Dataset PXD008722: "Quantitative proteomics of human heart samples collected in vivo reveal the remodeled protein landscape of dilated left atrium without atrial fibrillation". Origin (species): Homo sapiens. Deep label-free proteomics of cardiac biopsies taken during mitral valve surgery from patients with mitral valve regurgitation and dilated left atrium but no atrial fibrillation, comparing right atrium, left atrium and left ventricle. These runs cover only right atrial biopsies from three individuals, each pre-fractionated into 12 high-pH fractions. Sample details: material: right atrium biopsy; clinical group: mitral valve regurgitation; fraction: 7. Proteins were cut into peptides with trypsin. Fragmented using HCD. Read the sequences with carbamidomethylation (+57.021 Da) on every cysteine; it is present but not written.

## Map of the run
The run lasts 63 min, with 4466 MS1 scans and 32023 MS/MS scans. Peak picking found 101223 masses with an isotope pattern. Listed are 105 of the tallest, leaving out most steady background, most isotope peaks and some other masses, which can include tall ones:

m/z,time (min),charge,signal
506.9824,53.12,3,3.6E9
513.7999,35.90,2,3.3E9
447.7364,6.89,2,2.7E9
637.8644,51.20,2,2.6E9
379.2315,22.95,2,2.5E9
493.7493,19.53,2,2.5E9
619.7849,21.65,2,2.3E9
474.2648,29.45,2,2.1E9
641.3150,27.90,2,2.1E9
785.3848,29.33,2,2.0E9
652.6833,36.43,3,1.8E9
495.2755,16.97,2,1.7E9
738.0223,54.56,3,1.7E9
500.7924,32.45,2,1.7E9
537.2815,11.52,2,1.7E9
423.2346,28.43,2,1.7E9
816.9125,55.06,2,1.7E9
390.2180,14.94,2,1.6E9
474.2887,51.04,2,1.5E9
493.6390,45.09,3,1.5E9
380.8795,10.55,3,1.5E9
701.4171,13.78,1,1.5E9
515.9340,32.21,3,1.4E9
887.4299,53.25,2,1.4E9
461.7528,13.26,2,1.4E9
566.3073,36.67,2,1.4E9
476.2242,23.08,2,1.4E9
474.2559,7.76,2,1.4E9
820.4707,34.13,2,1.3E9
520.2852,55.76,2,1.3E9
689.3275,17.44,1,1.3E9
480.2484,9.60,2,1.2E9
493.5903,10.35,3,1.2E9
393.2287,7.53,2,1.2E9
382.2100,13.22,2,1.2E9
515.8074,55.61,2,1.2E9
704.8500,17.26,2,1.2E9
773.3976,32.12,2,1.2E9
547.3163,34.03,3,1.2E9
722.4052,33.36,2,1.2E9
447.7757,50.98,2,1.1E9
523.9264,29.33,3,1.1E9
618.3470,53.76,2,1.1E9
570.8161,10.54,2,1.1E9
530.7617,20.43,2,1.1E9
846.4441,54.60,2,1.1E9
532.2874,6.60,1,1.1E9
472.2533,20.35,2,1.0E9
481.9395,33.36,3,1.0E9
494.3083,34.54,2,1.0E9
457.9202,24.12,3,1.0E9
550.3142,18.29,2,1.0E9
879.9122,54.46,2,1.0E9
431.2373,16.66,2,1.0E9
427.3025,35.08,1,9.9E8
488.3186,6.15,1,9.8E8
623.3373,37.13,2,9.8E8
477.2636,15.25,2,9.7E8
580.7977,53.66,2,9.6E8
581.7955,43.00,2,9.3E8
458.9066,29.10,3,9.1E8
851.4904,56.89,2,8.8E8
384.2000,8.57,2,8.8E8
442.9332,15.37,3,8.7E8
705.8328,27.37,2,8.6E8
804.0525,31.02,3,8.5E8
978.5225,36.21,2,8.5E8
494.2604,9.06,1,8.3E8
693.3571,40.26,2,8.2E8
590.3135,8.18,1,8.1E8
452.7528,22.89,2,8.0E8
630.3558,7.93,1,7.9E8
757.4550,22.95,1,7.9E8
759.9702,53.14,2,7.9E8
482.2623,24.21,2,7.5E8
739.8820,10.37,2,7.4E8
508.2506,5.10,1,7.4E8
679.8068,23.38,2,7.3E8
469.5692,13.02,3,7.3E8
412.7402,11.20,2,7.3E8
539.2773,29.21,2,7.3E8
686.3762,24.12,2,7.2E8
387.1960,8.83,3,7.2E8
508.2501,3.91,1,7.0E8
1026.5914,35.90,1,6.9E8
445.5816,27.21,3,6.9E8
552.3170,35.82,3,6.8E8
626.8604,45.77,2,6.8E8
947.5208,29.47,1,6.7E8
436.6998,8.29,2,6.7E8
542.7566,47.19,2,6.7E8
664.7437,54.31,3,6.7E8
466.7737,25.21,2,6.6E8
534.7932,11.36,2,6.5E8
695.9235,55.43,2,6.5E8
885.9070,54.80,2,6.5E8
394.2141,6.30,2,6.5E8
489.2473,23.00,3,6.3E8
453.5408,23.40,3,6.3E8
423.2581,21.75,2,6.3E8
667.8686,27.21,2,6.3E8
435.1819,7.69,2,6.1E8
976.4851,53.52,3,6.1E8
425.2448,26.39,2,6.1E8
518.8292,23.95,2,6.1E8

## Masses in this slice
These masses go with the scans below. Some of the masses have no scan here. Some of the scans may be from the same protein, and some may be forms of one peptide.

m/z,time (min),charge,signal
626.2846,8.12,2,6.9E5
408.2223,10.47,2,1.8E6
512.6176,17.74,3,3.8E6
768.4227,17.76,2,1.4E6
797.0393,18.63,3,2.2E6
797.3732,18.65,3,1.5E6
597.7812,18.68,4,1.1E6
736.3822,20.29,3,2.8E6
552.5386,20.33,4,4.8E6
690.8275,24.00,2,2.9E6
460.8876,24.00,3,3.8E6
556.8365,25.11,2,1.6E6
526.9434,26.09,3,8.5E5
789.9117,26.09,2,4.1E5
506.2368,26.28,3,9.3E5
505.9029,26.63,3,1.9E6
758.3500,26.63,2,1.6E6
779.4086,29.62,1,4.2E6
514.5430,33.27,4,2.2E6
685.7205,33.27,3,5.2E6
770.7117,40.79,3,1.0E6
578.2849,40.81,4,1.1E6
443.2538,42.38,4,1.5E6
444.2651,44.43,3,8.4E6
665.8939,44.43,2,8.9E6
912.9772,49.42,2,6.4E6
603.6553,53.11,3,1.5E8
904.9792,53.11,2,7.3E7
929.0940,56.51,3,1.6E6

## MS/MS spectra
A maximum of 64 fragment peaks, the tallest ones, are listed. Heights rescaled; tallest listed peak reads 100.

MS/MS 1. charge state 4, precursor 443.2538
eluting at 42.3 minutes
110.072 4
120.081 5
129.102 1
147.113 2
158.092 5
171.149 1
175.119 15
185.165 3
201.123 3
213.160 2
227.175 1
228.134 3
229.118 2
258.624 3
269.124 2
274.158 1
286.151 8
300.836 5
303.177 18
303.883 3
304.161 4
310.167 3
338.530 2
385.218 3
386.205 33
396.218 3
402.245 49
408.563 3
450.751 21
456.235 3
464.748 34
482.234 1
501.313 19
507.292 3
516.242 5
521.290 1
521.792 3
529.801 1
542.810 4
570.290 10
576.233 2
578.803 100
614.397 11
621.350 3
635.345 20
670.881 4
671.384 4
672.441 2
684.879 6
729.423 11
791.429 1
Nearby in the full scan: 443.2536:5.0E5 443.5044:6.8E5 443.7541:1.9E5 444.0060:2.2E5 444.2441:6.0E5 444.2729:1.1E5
Assignment: SRFRFPHIDLVVQR
Conf.: very high
Source protein: Protein Niban 1 (NIBAN1, Q9BZQ8)
Fragment ions:
ion	m/z
b9(2+)	578.803
y3	402.245
b7(2+)	464.748
b9(3+)	386.205
b10(2+)	635.345
y4	501.313
y2	303.177
y1	175.119
y6	729.423
y5	614.397
b9-NH3(2+)	570.290
y2-NH3	286.151
b11(2+)	684.879
y1-NH3	158.092
imm. F	120.081
imm. H	110.072
b7(3+)	310.167
b7-NH3(2+)	456.235
y3-NH3	385.218
int VQ	228.134
int LV-CO	185.165
y10(3+)	408.563
int ID-CO	201.123
b6(2+)	396.218
int ID	229.118
int LV	213.160
b8(2+)	521.290
b4(2+)	274.158
b6	791.429

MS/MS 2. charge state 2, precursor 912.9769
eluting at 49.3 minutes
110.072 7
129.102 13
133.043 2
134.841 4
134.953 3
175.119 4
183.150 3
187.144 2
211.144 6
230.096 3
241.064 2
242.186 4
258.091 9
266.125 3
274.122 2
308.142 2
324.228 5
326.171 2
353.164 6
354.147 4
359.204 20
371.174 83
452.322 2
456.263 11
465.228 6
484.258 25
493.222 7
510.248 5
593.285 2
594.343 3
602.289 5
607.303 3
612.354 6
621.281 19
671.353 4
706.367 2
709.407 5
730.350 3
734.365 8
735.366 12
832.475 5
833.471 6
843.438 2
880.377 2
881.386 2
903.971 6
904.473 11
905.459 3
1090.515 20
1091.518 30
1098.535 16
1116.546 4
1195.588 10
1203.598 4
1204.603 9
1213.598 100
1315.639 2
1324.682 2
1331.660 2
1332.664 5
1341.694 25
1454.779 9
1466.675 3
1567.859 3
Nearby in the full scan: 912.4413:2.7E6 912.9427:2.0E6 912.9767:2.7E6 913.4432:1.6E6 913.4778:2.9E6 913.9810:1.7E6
Assignment: CPLLKPW[+15.9949]ALTFSYGR
Conf.: moderate
Source protein: Fructose-bisphosphate aldolase A (ALDOA, P04075), if the peptide is right
Fragment ions:
ion	m/z
y10	1213.598
b3	371.174
b4	484.258
y11	1341.694
y9-H2O	1098.535
prec-H2O(2+) M+1	904.473
a4	456.263
y10-H2O	1195.588
b2	258.091
y12	1454.779
prec-H2O(2+)	903.971
b3-H2O	353.164
b5	612.354
int PL	211.144
int PLL	324.228
b6	709.407
y1	175.119
y9	1116.546
int LK	242.186
y11(2+)	671.353
a2	230.096
int PL-CO	183.150
y6	730.350
y13	1567.859
b5-H2O	594.343
y10(2+)	607.303
int PLLK	452.322
y7	843.438
a1	133.043

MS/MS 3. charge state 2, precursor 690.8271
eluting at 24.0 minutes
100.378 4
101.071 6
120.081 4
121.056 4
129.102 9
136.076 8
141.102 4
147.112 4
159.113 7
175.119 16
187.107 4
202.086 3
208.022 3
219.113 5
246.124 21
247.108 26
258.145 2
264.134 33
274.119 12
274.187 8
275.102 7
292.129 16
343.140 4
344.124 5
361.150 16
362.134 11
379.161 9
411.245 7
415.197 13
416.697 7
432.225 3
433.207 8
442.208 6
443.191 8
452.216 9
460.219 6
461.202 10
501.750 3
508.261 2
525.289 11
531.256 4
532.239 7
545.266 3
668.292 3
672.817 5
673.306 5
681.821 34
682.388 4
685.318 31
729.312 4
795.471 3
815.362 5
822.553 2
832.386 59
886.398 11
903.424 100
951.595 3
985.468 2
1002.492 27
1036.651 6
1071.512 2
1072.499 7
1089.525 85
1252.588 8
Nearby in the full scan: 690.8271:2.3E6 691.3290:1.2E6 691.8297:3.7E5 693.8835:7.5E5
Assignment: QYSVAFCNHVR
Conf.: very high
Source protein: Protein Niban 1 (NIBAN1, Q9BZQ8)
Fragment ions:
ion	m/z
y7	903.424
y9	1089.525
y6	832.386
prec-H2O(2+)	681.821
a2	264.134
y5	685.318
y8	1002.492
y1	175.119
b2	292.129
b3-H2O	361.150
b2-H2O	274.119
b3-NH3	362.134
y4	525.289
y7-NH3	886.398
b4-NH3	461.202
b3	379.161
y7(2+)	452.216
imm. Y	136.076
y10	1252.588
y2	274.187
y6(2+)	416.697
b2-NH3	275.102
int SV-CO	159.113
y3	411.245
y9-NH3	1072.499
b5-NH3	532.239
b4-H2O	460.219
a1	101.071
y6-NH3	815.362
int AF	219.113
b5-H2O	531.256
int SV	187.107
imm. F	120.081
y8(2+)	501.750
y9(2+)	545.266
y5-NH3	668.292
int SVA	258.145
y4-NH3	508.261
y8-NH3	985.468
y9-H2O	1071.512

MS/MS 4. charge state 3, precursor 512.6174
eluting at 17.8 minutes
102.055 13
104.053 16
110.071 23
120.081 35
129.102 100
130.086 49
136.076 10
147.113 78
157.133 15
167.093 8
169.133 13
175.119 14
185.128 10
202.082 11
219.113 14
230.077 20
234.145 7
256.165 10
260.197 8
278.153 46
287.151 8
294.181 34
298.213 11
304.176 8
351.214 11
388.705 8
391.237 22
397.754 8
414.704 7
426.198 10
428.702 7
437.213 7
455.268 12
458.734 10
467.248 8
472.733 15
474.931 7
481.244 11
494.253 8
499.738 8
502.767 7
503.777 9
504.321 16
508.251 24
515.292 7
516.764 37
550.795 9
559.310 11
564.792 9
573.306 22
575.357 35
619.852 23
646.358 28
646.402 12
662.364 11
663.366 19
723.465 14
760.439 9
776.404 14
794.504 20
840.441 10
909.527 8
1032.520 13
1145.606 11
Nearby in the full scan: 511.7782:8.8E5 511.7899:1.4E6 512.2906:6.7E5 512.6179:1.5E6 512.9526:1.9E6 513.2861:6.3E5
Assignment: FRKETNNAAIIMK
Conf.: very high
Source protein: Glia maturation factor beta (GMFB, P60983)
Fragment ions:
ion	m/z
y1-H2O	129.102
y1	147.113
y1-NH3	130.086
y2	278.153
b9(2+)	516.764
imm. F	120.081
y5	575.357
b9-NH3(2+)	508.251
b10(2+)	573.306
y3	391.237
y4	504.321
imm. M	104.053
int AI-CO	157.133
b8-NH3(2+)	472.733
b6	776.404
b9	1032.520
imm. E	102.055
b10	1145.606
int AII	298.213
b5	662.364
b8(2+)	481.244
int AAI	256.165
int AI	185.128
y7	760.439
b10-NH3(2+)	564.792
b6(2+)	388.705
b2-NH3	287.151
b2	304.176
int RKET	515.292
b7-NH3(2+)	437.213

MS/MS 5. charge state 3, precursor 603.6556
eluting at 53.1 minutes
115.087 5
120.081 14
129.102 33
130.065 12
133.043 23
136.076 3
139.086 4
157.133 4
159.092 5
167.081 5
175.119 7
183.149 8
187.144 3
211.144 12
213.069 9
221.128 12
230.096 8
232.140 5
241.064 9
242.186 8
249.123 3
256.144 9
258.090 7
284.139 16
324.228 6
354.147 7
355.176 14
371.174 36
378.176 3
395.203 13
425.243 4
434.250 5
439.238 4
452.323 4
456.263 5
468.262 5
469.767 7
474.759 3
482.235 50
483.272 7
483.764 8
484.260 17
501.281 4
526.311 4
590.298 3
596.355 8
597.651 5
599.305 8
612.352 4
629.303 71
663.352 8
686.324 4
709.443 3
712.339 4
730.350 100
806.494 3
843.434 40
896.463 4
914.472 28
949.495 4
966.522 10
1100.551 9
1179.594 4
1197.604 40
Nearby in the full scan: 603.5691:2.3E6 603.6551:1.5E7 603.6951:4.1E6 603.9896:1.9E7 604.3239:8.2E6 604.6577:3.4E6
Assignment: CPLLKPWALTFSYGR
Conf.: very high
Source protein: Fructose-bisphosphate aldolase A (ALDOA, P04075)
Fragment ions:
ion	m/z
y6	730.350
y5	629.303
y4	482.235
y10	1197.604
y7	843.434
b3	371.174
y8	914.472
a1	133.043
b4	484.260
int PW	284.139
int PWA	355.176
imm. F	120.081
y3	395.203
int TF-CO	221.128
int PL	211.144
b8	966.522
int PW-CO	256.144
y9	1100.551
y10(2+)	599.305
int LK	242.186
y11(2+)	663.352
int PL-CO	183.149
b8(2+)	483.764
a2	230.096
y1	175.119
b2	258.090
int KPWA	483.272
int PLL	324.228
a4	456.263
imm. W	159.092
int PWAL	468.262
y2	232.140
prec-H2O(3+)	597.651
b7-H2O(2+)	439.238
b8-NH3	949.495
int PLLK	452.323
b5	612.352
y8-H2O	896.463
y6-H2O	712.339
y10-H2O	1179.594
imm. Y	136.076
y10-H2O(2+)	590.298
b8-H2O(2+)	474.759
y3-NH3	378.176
int TF	249.123

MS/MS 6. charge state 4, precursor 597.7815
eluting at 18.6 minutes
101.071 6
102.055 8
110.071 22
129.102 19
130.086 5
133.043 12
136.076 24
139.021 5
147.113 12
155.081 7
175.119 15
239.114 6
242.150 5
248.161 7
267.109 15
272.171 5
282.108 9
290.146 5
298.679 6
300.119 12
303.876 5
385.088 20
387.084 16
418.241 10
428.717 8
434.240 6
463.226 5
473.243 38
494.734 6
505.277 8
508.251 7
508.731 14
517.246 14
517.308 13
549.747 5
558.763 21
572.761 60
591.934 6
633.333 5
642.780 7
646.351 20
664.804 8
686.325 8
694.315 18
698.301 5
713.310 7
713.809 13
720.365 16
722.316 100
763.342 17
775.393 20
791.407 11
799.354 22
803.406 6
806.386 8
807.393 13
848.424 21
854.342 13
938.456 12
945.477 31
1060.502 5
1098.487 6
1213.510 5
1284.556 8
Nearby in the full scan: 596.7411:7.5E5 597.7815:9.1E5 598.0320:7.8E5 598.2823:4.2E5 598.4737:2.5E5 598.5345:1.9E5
Assignment: RRETEPSCQPSDPGASQAWTK
Conf.: very high
Source protein: A-kinase anchor protein SPHKAP (SPHKAP, Q2M3C7)
Fragment ions:
ion	m/z
b12(2+)	722.316
b9(2+)	572.761
y9(2+)	473.243
y9	945.477
b14(2+)	799.354
y8	848.424
y1-H2O	129.102
y6	720.365
b8(2+)	508.731
b12-NH3(2+)	713.809
imm. C(cam)	133.043
y1	147.113
int PSD	300.119
y7	791.407
int PSD-H2O	282.108
imm. E	102.055
y4	505.277
b11(2+)	664.804
b7(2+)	428.717
y2	248.161
int PG	155.081
b12-H2O(2+)	713.310
y3	434.240
imm. Q	101.071
y1-NH3	130.086
y5	633.333
y10	1060.502

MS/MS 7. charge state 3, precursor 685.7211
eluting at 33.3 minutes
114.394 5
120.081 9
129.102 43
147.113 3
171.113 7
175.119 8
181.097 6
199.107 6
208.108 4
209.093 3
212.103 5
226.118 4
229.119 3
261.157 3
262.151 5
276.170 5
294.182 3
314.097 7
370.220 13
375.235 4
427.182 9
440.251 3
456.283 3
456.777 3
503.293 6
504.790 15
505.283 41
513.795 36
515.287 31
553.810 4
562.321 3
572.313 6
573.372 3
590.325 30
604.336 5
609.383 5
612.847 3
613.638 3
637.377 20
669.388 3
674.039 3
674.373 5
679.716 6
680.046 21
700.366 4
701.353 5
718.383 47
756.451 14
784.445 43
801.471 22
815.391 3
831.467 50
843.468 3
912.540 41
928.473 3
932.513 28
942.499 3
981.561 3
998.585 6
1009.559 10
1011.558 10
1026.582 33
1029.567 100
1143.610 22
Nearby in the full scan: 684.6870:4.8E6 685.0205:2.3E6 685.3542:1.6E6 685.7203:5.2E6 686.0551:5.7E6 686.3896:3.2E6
Assignment: GGVRPGLFKNPTLQSQLSR
Conf.: very high
Source protein: A-kinase anchor protein SPHKAP (SPHKAP, Q2M3C7)
Fragment ions:
ion	m/z
y9	1029.567
y7	831.467
y6	718.383
b8	784.445
b10-NH3(2+)	505.283
b9	912.540
b10(2+)	513.795
b10	1026.582
y9(2+)	515.287
y5	590.325
y8	932.513
y10	1143.610
prec-NH3(3+)	680.046
b7	637.377
b10-H2O(2+)	504.790
a8	756.451
b4	370.220
y9-H2O	1011.558
b10-NH3	1009.559
imm. F	120.081
y1	175.119
int GL	171.113
y10(2+)	572.313
int PT	199.107
y4	503.293
prec-H2O(3+)	679.716
a10	998.585
int PT-H2O	181.097
a7	609.383
int FK	276.170
y2	262.151
int NP	212.103
y6-NH3	701.353
b12-NH3(2+)	604.336
y3	375.235
b11-NH3(2+)	553.810
y6-H2O	700.366
b9(2+)	456.777
b13(2+)	669.388
b11(2+)	562.321
int PTLQ	440.251
b12(2+)	612.847
int LF	261.157
y15(2+)	843.468

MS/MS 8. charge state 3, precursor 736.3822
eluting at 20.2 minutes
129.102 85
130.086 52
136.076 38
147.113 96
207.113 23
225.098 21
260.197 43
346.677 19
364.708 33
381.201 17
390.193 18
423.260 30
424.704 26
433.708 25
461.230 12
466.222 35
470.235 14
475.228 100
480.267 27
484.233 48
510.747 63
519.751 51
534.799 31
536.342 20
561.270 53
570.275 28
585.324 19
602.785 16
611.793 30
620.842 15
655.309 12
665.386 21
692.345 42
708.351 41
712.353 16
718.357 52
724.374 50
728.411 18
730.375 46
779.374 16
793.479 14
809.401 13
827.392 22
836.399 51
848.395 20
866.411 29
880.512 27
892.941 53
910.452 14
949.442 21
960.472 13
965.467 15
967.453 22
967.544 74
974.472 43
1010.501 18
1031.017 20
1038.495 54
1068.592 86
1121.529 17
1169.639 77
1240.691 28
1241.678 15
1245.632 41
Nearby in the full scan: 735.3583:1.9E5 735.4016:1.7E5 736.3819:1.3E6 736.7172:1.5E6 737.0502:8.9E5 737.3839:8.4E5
Assignment: SHRVPDSSTATTSSKEIYLK
Conf.: very high
Source protein: A-kinase anchor protein SPHKAP (SPHKAP, Q2M3C7)
Fragment ions:
ion	m/z
b9-H2O(2+)	475.228
y1	147.113
y9	1068.592
y1-H2O	129.102
y10	1169.639
y8	967.544
b10-H2O(2+)	510.747
b10	1038.495
b11-H2O(2+)	561.270
b17(2+)	892.941
y1-NH3	130.086
b10(2+)	519.751
b16(2+)	836.399
b9(2+)	484.233
prec-H2O(3+)	730.375
y2	260.197
b18(2+)	974.472
b6	692.345
imm. Y	136.076
y9(2+)	534.799
b12-H2O(2+)	611.793
y3	423.260
b8	866.411
b11(2+)	570.275
b4	480.267
y7	880.512
b8-H2O(2+)	424.704
b8(2+)	433.708
b16-H2O(2+)	827.392
b9	967.453
b2	225.098
b9-H2O	949.442
y5	665.386
y4	536.342
b19(2+)	1031.017
b8-H2O	848.395
y10(2+)	585.324
b6(2+)	346.677
b7(2+)	390.193
a10	1010.501
b3	381.201
b11-H2O	1121.529
b7	779.374
y11(2+)	620.842
b18-H2O(2+)	965.467
y6	793.479
b13-H2O(2+)	655.309

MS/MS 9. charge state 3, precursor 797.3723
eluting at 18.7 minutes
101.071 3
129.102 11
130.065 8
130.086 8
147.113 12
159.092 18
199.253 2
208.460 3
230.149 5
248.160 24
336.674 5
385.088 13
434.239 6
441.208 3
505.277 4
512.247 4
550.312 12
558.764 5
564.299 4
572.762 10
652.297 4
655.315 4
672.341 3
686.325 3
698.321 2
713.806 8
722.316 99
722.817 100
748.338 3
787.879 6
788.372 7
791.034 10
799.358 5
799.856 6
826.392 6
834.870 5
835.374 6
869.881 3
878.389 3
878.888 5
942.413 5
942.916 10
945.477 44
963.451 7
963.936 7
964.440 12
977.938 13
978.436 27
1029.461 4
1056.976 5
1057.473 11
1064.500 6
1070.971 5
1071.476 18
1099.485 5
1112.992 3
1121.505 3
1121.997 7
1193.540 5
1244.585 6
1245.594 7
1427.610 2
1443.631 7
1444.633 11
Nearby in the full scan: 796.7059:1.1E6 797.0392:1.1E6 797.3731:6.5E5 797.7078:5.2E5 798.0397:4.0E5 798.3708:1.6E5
Assignment: RRETEPSCQPSDPGASQAWTK with an M+2 precursor
Conf.: very high
Source protein: A-kinase anchor protein SPHKAP (SPHKAP, Q2M3C7)
Fragment ions:
ion	m/z
b12(2+) M+1	722.817
b12(2+)	722.316
y9	945.477
b18(2+) M+1	978.436
y2	248.160
b19(2+) M+1	1071.476
imm. W	159.092
b18(2+)	977.938
y1	147.113
b12 M+1	1444.633
y1-H2O	129.102
b9(2+)	572.762
b17(2+) M+1	942.916
prec-NH3(3+)	791.034
b12-NH3(2+)	713.806
y1-NH3	130.086
b12	1443.631
y12 M+1	1245.594
b15(2+) M+1	835.374
y3	434.239
b14(2+) M+1	799.856
y12	1244.585
b17(2+)	942.413
b5(2+)	336.674
b14(2+)	799.358
b19(2+)	1070.971
b16(2+) M+1	878.888
b15(2+)	834.870
y2-H2O	230.149
y4	505.277
int PGASQA	512.247
b5-NH3	655.315
imm. Q	101.071
b5	672.341
int PGASQ	441.208
b20(2+)	1121.505
b16(2+)	878.389
b20-NH3(2+)	1112.992
b16-NH3(2+)	869.881

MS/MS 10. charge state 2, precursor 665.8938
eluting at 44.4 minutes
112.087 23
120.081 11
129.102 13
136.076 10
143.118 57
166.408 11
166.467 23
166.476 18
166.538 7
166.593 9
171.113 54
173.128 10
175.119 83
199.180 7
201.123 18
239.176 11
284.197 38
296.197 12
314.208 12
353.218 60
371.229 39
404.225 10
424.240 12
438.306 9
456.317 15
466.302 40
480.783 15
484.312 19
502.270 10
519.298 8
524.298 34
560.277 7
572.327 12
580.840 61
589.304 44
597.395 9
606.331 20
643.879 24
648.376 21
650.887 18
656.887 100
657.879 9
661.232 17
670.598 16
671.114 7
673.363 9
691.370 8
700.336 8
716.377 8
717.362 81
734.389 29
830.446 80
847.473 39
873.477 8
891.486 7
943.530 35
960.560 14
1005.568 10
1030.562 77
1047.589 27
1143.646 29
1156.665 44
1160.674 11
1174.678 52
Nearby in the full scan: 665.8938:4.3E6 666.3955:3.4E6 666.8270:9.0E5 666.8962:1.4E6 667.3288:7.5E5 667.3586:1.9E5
Assignment: GILSLIQSSTRR
Conf.: very high
Source protein: Mitochondrial fission factor (MFF, Q9GZY8)
Fragment ions:
ion	m/z
prec-H2O(2+)	656.887
y1	175.119
y6-NH3	717.362
y7-NH3	830.446
y9-NH3	1030.562
y10(2+)	580.840
b4-H2O	353.218
a2	143.118
b2	171.113
b11	1156.665
y5-NH3	589.304
b5-H2O	466.302
b4	371.229
y7	847.473
b3	284.197
y8-NH3	943.530
y9(2+)	524.298
y6	734.389
y10-NH3	1143.646
y9	1047.589
imm. R-NH3	112.087
y5	606.331
b5	484.312
int LS	201.123
y8(2+)	480.783
a5	456.317
y8	960.560
int ILS	314.208
int ILS-H2O	296.197
y10-NH3(2+)	572.327
y7(2+)	424.240
y10	1160.674
y4-NH3	502.270
int LS-CO	173.128
b6	597.395
y6-H2O	716.377
y4	519.298

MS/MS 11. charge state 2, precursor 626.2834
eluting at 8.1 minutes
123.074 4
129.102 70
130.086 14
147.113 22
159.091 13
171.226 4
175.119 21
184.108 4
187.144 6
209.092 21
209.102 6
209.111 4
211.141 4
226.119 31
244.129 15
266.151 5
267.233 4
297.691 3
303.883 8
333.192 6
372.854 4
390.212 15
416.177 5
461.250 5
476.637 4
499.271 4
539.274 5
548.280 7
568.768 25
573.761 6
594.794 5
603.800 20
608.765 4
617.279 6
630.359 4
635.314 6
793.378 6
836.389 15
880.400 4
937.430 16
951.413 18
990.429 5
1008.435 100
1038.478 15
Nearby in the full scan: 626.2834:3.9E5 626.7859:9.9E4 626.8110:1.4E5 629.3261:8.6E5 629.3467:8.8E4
Assignment: DKGDSNSSAGWK
Conf.: very high
Source protein: Forkhead box protein O1 (FOXO1, Q12778) (or a close relative)
Fragment ions:
ion	m/z
y10	1008.435
y1-H2O	129.102
b2-H2O	226.119
y11(2+)	568.768
y1	147.113
y9	951.413
b2	244.129
y8	836.389
y3	390.212
y1-NH3	130.086
imm. W	159.091
y5	548.280
prec-H2O(2+)	617.279
y6	635.314
y2	333.192
b4	416.177
y10-H2O	990.429
y4	461.250

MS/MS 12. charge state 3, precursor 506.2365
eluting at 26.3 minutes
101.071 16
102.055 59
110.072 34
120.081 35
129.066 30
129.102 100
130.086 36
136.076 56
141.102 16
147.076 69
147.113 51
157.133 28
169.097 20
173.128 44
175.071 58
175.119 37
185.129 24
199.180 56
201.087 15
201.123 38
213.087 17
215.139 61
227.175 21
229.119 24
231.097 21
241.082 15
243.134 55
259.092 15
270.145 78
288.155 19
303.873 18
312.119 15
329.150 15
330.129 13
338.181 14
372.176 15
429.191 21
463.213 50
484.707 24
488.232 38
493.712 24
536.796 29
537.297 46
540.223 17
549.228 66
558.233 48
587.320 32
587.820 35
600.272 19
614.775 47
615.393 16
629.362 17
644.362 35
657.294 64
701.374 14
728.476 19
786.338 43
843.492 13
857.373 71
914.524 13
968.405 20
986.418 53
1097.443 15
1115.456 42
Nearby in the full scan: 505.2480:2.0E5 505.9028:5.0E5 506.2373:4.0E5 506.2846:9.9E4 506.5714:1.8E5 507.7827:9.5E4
Assignment: SSLLEEAEGHSNDK with an M+1 precursor
Conf.: very high
Source protein: A-kinase anchor protein SPHKAP (SPHKAP, Q2M3C7)
Fragment ions:
ion	m/z
y1-H2O	129.102
b3-H2O	270.145
y8	857.373
a2	147.076
y10-H2O(2+)	549.228
y6	657.294
int LE-CO	215.139
imm. E	102.055
b2	175.071
int LL-CO	199.180
int LE	243.134
y9	986.418
y1	147.113
y4	463.213
y10(2+)	558.233
y11(2+)	614.775
int SL-CO	173.128
y7	786.338
y10	1115.456
int SL	201.123
y1-NH3	130.086
imm. H	110.072
y9(2+)	493.712
y9-H2O(2+)	484.707
int EE-CO	231.097
y8(2+)	429.191
int LL	227.175
y9-H2O	968.405
b3	288.155
y5	600.272
y6(2+)	329.150
int LEE	372.176
int EA	201.087
int EE-H2O	241.082
int EE	259.092
y10-H2O	1097.443
int EEA-H2O	312.119
int EEA	330.129

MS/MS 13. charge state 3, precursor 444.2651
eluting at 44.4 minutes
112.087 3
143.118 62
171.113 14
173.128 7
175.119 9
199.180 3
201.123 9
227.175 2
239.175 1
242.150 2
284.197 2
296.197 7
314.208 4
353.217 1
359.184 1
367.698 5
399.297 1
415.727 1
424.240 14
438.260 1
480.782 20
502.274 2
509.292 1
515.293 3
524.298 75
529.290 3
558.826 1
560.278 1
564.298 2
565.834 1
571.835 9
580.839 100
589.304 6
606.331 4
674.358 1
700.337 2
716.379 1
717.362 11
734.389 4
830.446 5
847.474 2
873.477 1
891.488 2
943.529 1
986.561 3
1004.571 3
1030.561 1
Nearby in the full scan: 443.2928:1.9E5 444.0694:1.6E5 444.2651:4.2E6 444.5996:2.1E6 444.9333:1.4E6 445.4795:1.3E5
Same neutral mass as scan 10, in a different charge state and at about the same time. Shared peaks include that scan's y1, y5, y6, y7, y7(2+), y8(2+), y9(2+) and y10(2+).
Assignment: GILSLIQSSTRR
Conf.: very high
Source protein: Mitochondrial fission factor (MFF, Q9GZY8)
Fragment ions:
ion	m/z
y10(2+)	580.839
y9(2+)	524.298
a2	143.118
y8(2+)	480.782
y7(2+)	424.240
b2	171.113
y6-NH3	717.362
y1	175.119
y10-H2O(2+)	571.835
int LS	201.123
int LS-CO	173.128
int ILS-H2O	296.197
y5-NH3	589.304
y7-NH3	830.446
y6(2+)	367.698
y6	734.389
int ILS	314.208
y5	606.331
y9-H2O(2+)	515.293
int IL-CO	199.180
imm. R-NH3	112.087
y7	847.474
b3	284.197
y4-NH3	502.274
int IL	227.175
int IQ	242.150
y9-NH3	1030.561
y8-NH3	943.529
b4-H2O	353.217
y6-NH3(2+)	359.184
y6-H2O	716.379
prec-H2O(3+)	438.260
y7-NH3(2+)	415.727

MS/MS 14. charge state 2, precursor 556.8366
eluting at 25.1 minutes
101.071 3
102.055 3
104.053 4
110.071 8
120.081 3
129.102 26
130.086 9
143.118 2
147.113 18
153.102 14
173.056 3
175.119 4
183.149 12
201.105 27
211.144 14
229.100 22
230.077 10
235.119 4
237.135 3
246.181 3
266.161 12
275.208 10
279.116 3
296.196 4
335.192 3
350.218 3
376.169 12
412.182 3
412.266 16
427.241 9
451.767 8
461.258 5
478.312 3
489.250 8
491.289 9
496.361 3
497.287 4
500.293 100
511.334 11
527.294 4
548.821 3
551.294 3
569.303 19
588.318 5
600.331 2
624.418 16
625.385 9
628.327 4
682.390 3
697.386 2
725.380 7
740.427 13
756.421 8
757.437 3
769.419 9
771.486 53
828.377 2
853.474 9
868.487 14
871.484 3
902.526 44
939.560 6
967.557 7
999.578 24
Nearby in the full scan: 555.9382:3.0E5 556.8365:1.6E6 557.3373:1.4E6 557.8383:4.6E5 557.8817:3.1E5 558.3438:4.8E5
Assignment: IPMFIVHKK
Conf.: very high
Source protein: Prolyl endopeptidase (PREP, P48147)
Fragment ions:
ion	m/z
y8(2+)	500.293
y6	771.486
y7	902.526
int PM-CO	201.105
y1-H2O	129.102
y8	999.578
int PM	229.100
y1	147.113
y5	624.418
y3	412.266
b2	211.144
int HK	266.161
a2	183.149
int PMF	376.169
y4	511.334
y2	275.208
y1-NH3	130.086
imm. H	110.071
y7(2+)	451.767
b4	489.250
int PMFIVH	725.380
a4	461.258
int PMFIV	588.318
int FIVH	497.287
imm. M	104.053
int IVHK	478.312
imm. F	120.081
int MF	279.116
int IVH	350.218
int VH	237.135

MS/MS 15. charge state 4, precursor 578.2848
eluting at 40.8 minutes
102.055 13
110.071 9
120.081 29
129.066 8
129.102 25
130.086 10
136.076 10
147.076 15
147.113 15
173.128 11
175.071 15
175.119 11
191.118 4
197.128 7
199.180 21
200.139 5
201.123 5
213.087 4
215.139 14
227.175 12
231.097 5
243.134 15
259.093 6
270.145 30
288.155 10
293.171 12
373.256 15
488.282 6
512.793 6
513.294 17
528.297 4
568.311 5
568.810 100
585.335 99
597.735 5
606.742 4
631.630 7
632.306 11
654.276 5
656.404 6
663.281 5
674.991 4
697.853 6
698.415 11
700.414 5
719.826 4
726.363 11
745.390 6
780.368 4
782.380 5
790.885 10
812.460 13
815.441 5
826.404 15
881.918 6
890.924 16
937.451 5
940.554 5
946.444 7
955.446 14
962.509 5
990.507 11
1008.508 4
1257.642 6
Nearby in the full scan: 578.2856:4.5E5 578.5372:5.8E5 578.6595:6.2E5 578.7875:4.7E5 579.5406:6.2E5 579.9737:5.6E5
Assignment: SSLLEEAEGHSN[+0.9840]DKNIPDVVR
Conf.: high
Source protein: A-kinase anchor protein SPHKAP (SPHKAP, Q2M3C7)
Fragment ions:
ion	m/z
y5	585.335
b3-H2O	270.145
int LL-CO	199.180
y16(2+)	890.924
y15(2+)	826.404
int LE	243.134
b2	175.071
y3	373.256
a2	147.076
y17(2+)	955.446
int LE-CO	215.139
imm. E	102.055
y7	812.460
int LL	227.175
y5(2+)	293.171
y1	175.119
y6	698.415
y13(2+)	726.363
int SL-CO	173.128
y14(2+)	790.885
b3	288.155
imm. H	110.071
y17-H2O(2+)	946.444
y16-H2O(2+)	881.918
y11	1257.642
int EE	259.093
y4	488.282
y12(2+)	697.853
int SL	201.123
y8	940.554
y5-NH3	568.311
int EE-CO	231.097
y9(2+)	528.297
int PD	213.087
y18(3+)	674.991

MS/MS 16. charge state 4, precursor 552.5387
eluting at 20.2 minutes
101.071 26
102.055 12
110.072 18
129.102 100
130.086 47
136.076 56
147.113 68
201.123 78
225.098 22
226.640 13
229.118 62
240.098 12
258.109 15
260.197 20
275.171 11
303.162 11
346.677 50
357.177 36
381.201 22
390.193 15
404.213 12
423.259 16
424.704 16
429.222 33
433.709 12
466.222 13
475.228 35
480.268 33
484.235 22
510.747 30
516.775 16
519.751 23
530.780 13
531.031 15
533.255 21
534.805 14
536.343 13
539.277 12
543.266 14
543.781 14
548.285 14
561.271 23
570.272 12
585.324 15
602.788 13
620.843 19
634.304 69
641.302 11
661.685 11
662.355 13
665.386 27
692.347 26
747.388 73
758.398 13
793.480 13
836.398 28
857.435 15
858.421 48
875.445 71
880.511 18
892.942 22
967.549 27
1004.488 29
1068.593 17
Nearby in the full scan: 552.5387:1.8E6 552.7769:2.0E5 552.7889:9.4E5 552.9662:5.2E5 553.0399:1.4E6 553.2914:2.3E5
Same neutral mass as scan 8, in a different charge state and at about the same time. The peaks in common include scan 8's y5, y6, y7, y8, y9, y9(2+), y10(2+) and y11(2+).
Assignment: SHRVPDSSTATTSSKEIYLK
Conf.: very high
Source protein: A-kinase anchor protein SPHKAP (SPHKAP, Q2M3C7)
Fragment ions:
ion	m/z
y1-H2O	129.102
y1	147.113
imm. Y	136.076
b6(2+)	346.677
y1-NH3	130.086
b9-H2O(2+)	475.228
b4	480.268
b10-H2O(2+)	510.747
b16(2+)	836.398
y5	665.386
y8	967.549
b6	692.347
b10(2+)	519.751
b11-H2O(2+)	561.271
b3	381.201
b17(2+)	892.942
b9(2+)	484.235
b2	225.098
y2	260.197
y11(2+)	620.843
y7	880.511
imm. H	110.072
y9	1068.593
b8-H2O(2+)	424.704
y3	423.259
y19(4+) M+1	531.031
b7(2+)	390.193
y10(2+)	585.324
prec-NH3(4+)	548.285
y9(2+)	534.805
y14(2+)	758.398
y6	793.480
y4	536.343
y12-H2O(2+)	662.355
y19(4+)	530.780
imm. E	102.055
int TSSK	404.213
b8(2+)	433.709
b11(2+)	570.272
y18(3+)	661.685

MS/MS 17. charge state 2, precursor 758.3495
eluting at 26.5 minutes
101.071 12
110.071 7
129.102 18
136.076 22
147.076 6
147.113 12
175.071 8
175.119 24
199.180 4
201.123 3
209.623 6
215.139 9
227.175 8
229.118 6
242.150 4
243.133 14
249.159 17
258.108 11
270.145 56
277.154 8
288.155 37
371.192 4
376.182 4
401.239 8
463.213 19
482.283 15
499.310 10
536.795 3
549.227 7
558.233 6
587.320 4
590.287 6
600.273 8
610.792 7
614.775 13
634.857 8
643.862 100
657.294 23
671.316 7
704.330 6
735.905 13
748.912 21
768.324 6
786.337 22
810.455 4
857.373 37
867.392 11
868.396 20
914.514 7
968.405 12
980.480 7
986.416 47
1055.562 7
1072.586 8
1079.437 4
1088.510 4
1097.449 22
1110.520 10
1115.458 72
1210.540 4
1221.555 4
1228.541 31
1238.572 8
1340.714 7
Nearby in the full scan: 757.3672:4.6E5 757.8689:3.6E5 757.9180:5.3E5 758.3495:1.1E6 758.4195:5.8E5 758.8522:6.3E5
Relative to scan 15, the neutral mass is about 794.43 Da lighter. Recurring here: scan 15's b2 and b3. Shifted by that mass, divided by the ion's charge: that scan's y11 to 463.213 (y4 here), y17(2+) to 558.233 (y10(2+) here).
Assignment: SSLLEEAEGHSNDK
Conf.: very high
Source protein: A-kinase anchor protein SPHKAP (SPHKAP, Q2M3C7)
Fragment ions:
ion	m/z
y10	1115.458
b3-H2O	270.145
y9	986.416
y8	857.373
b3	288.155
y11	1228.541
y6	657.294
y10-H2O	1097.449
y7	786.337
y4	463.213
y1-H2O	129.102
int LE	243.133
y11(2+)	614.775
y9-H2O	968.405
y1	147.113
int AEG	258.108
int LE-CO	215.139
y5	600.273
int LL	227.175
b4	401.239
b2	175.071
imm. H	110.071
y10-H2O(2+)	549.227
y12(2+)	671.316
y10(2+)	558.233
y7-H2O	768.324
a2	147.076
int LL-CO	199.180
y3	376.182
y11-H2O	1210.540
int SL	201.123
Probable co-eluting peptide: YLQEIYNSNNQK [z=2] - b2 277.154, y5 590.287, y6 704.330, y7 867.392, y8 980.480

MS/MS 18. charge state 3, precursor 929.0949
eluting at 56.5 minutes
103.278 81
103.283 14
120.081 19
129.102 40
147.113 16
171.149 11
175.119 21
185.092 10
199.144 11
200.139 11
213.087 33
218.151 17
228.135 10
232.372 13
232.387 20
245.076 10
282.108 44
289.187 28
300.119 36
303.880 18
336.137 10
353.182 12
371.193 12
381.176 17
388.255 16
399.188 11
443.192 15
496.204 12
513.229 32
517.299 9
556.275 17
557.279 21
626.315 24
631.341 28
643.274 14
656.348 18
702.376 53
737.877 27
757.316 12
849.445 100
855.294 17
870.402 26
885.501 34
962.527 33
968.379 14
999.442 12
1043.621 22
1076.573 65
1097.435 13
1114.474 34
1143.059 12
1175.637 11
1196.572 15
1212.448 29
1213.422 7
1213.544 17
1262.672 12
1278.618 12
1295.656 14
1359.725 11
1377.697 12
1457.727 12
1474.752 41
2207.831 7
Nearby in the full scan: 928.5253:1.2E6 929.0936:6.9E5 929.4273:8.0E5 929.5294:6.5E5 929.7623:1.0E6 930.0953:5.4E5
Assignment: VVDES[+79.9663]MNLEDVPDSVNLFANEVAAK
Conf.: high
Source protein: A-kinase anchor protein SPHKAP (SPHKAP, Q2M3C7)
Fragment ions:
ion	m/z
y8	849.445
y10	1076.573
y7	702.376
int PDS-H2O	282.108
y14	1474.752
y1-H2O	129.102
int PDS	300.119
b10-H3PO4	1114.474
int PD	213.087
y9	962.527
int PDSVN	513.229
b10	1212.448
y3	289.187
y6	631.341
y14(2+)	737.877
b8-H3PO4	870.402
int PDSVNL	626.315
imm. F	120.081
b11-H3PO4	1213.544
y2	218.151
b7	855.294
y4	388.255
y1	147.113
b6-H3PO4	643.274
b8	968.379
b7-H3PO4	757.316
y12	1262.672
b9-H3PO4	999.442
y14-NH3	1457.727
y13	1377.697
int EVAA	371.193
y2-H2O	200.139
int VPDS	399.188
b2	199.144
y11	1175.637
a2	171.149
int PD-CO	185.092
int NL	228.135
int DE	245.076
y5	517.299

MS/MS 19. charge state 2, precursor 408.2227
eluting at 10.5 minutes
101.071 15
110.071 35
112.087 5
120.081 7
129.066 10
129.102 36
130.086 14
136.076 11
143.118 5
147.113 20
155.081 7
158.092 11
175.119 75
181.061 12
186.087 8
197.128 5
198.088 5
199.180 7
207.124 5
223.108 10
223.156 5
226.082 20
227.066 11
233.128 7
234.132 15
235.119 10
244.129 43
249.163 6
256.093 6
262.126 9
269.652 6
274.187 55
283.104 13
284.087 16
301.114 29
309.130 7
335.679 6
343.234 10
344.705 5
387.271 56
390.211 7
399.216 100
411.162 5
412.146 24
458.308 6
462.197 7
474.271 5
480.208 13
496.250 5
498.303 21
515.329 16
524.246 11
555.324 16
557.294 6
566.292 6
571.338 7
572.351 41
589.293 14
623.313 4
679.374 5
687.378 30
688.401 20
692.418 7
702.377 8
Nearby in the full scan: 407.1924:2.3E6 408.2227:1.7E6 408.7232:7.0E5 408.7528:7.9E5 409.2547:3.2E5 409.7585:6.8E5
Assignment: QN[+0.9840]GQLVR
Conf.: very high
Source protein: Mitochondrial fission factor (MFF, Q9GZY8)
Fragment ions:
ion	m/z
prec-H2O(2+)	399.216
y1	175.119
y3	387.271
y2	274.187
y5	572.351
y6	687.378
b3	301.114
b4-NH3	412.146
y4-NH3	498.303
b2-H2O	226.082
y4	515.329
b3-NH3	284.087
y5-NH3	555.324
a1	101.071
b3-H2O	283.104
y1-NH3	158.092
b2-NH3	227.066
b5-H2O	524.246
int GQ	186.087
y6-NH3(2+)	335.679
b4-H2O	411.162
imm. R-NH3	112.087
b6-H2O	623.313

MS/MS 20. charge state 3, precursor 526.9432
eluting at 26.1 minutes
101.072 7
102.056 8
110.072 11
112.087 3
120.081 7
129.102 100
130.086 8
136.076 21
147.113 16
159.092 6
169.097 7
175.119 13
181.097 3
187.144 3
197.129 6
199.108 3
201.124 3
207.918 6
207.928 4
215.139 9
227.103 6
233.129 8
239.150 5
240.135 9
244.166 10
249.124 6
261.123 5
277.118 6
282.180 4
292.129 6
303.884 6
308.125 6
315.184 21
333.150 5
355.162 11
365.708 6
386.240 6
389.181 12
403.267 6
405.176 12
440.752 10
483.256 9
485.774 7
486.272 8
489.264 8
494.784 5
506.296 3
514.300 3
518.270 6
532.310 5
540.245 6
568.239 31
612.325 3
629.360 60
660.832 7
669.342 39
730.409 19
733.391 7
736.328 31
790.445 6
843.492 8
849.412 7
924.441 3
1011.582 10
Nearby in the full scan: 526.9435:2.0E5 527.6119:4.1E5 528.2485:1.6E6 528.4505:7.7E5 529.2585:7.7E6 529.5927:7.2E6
Assignment: P[+15.9949]YQYPALTPEQKK
Conf.: high
Source protein: Fructose-bisphosphate aldolase A (ALDOA, P04075)
Fragment ions:
ion	m/z
y1-H2O	129.102
y5	629.360
b6	736.328
b4	568.239
y5(2+)	315.184
imm. Y	136.076
y6	730.409
y1	147.113
b3	405.176
int QYP	389.181
int PEQ	355.162
y9	1011.582
int LT	215.139
int PEQK	483.256
imm. E	102.056
int YP-CO	233.129
y1-NH3	130.086
y7	843.492
y12(3+)	489.264
b7	849.412
imm. Q	101.072
y12(2+)	733.391
int PA	169.097
b2	277.118
y3	403.267
y6(2+)	365.708
int LT-H2O	197.129
int YQ	292.129
a2	249.124
a4	540.245
int PE	227.103
y3-NH3	386.240
int YP	261.123
y4	532.310
int PAL	282.180
int TP-H2O	181.097
int LT-CO	187.144
int TP	199.108
y9(2+)	506.296
y4-H2O	514.300

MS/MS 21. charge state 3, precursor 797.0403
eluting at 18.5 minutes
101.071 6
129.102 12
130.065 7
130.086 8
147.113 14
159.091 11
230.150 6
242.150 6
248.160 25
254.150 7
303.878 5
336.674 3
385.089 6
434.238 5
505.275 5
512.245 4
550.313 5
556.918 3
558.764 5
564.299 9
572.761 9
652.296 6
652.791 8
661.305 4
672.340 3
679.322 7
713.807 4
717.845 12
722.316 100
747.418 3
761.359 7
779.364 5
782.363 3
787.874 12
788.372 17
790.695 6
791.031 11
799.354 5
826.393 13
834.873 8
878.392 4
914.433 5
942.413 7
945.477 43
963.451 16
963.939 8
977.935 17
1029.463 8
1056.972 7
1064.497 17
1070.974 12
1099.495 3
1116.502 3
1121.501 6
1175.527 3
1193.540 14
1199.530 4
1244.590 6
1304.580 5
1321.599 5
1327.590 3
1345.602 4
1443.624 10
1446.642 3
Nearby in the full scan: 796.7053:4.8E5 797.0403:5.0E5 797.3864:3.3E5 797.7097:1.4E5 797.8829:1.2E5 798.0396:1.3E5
Assignment: RRETEPSCQPSDPGASQAWTK with an M+1 precursor
Conf.: very high
Source protein: A-kinase anchor protein SPHKAP (SPHKAP, Q2M3C7)
Fragment ions:
ion	m/z
b12(2+)	722.316
y9	945.477
y2	248.160
b18(2+)	977.935
y1	147.113
y1-H2O	129.102
b19(2+)	1070.974
imm. W	159.091
prec-NH3(3+)	791.031
b12	1443.624
b9(2+)	572.761
b15(2+)	834.873
y1-NH3	130.086
b17(2+)	942.413
y12	1244.590
y2-H2O	230.150
b20(2+)	1121.501
prec-H2O(3+)	790.695
imm. Q	101.071
y3	434.238
b14(2+)	799.354
y4	505.275
b12-NH3(2+)	713.807
b16(2+)	878.392
int PGASQA	512.245
b5	672.340
y20(2+)	1116.502
b5(2+)	336.674

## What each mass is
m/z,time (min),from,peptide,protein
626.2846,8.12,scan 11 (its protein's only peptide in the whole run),DKGDSNSSAGWK,FOXO1 (or a close relative) (rests on one peptide)
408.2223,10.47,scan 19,QN[+0.9840]GQLVR,MFF
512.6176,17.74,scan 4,FRKETNNAAIIMK,GMFB
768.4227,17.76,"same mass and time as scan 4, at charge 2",FRKETNNAAIIMK,GMFB
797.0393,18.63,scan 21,RRETEPSCQPSDPGASQAWTK with an M+1 precursor,SPHKAP
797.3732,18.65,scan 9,RRETEPSCQPSDPGASQAWTK with an M+2 precursor,SPHKAP
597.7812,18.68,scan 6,RRETEPSCQPSDPGASQAWTK,SPHKAP
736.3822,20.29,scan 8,SHRVPDSSTATTSSKEIYLK,SPHKAP
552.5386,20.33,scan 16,SHRVPDSSTATTSSKEIYLK,SPHKAP
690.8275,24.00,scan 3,QYSVAFCNHVR,NIBAN1
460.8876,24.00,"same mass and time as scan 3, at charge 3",QYSVAFCNHVR,NIBAN1
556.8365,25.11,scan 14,IPMFIVHKK,PREP
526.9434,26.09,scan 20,P[+15.9949]YQYPALTPEQKK,ALDOA
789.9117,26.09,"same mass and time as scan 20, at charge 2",P[+15.9949]YQYPALTPEQKK,ALDOA
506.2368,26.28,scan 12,SSLLEEAEGHSNDK with an M+1 precursor,SPHKAP
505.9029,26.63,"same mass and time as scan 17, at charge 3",SSLLEEAEGHSNDK,SPHKAP
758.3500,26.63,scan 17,SSLLEEAEGHSNDK,SPHKAP
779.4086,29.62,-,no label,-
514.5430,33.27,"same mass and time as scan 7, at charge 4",GGVRPGLFKNPTLQSQLSR,SPHKAP
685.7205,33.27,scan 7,GGVRPGLFKNPTLQSQLSR,SPHKAP
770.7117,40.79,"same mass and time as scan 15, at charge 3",SSLLEEAEGHSN[+0.9840]DKNIPDVVR,SPHKAP
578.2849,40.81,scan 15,SSLLEEAEGHSN[+0.9840]DKNIPDVVR,SPHKAP
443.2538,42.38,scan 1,SRFRFPHIDLVVQR,NIBAN1
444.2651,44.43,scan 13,GILSLIQSSTRR,MFF
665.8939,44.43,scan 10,GILSLIQSSTRR,MFF
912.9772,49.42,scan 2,CPLLKPW[+15.9949]ALTFSYGR (uncertain),"ALDOA, if the peptide is right"
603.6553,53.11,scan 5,CPLLKPWALTFSYGR,ALDOA
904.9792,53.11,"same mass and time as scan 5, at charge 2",CPLLKPWALTFSYGR,ALDOA
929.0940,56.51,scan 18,VVDES[+79.9663]MNLEDVPDSVNLFANEVAAK,SPHKAP

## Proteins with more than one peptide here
- Scans 1 and 3: 2 peptides of Protein Niban 1 (NIBAN1, Q9BZQ8). These scans cover residues 35-45 and 425-438 of its 928 residues.
- Scans 5 and 20: 2 peptides of Fructose-bisphosphate aldolase A (ALDOA, P04075). These scans cover residues 2-14 and 290-304 of its 364 residues. Scan 2 may belong here too.
- Scans 6, 7, 8, 9, 12, 15, 16, 17, 18 and 21: 6 peptides of A-kinase anchor protein SPHKAP (SPHKAP, Q2M3C7). These scans cover residues 744-764, 798-836, 1021-1045 and 1450-1470 of its 1700 residues.
- Scans 10, 13 and 19: 2 peptides of Mitochondrial fission factor (MFF, Q9GZY8). These scans cover residues 163-169 and 226-237 of its 342 residues.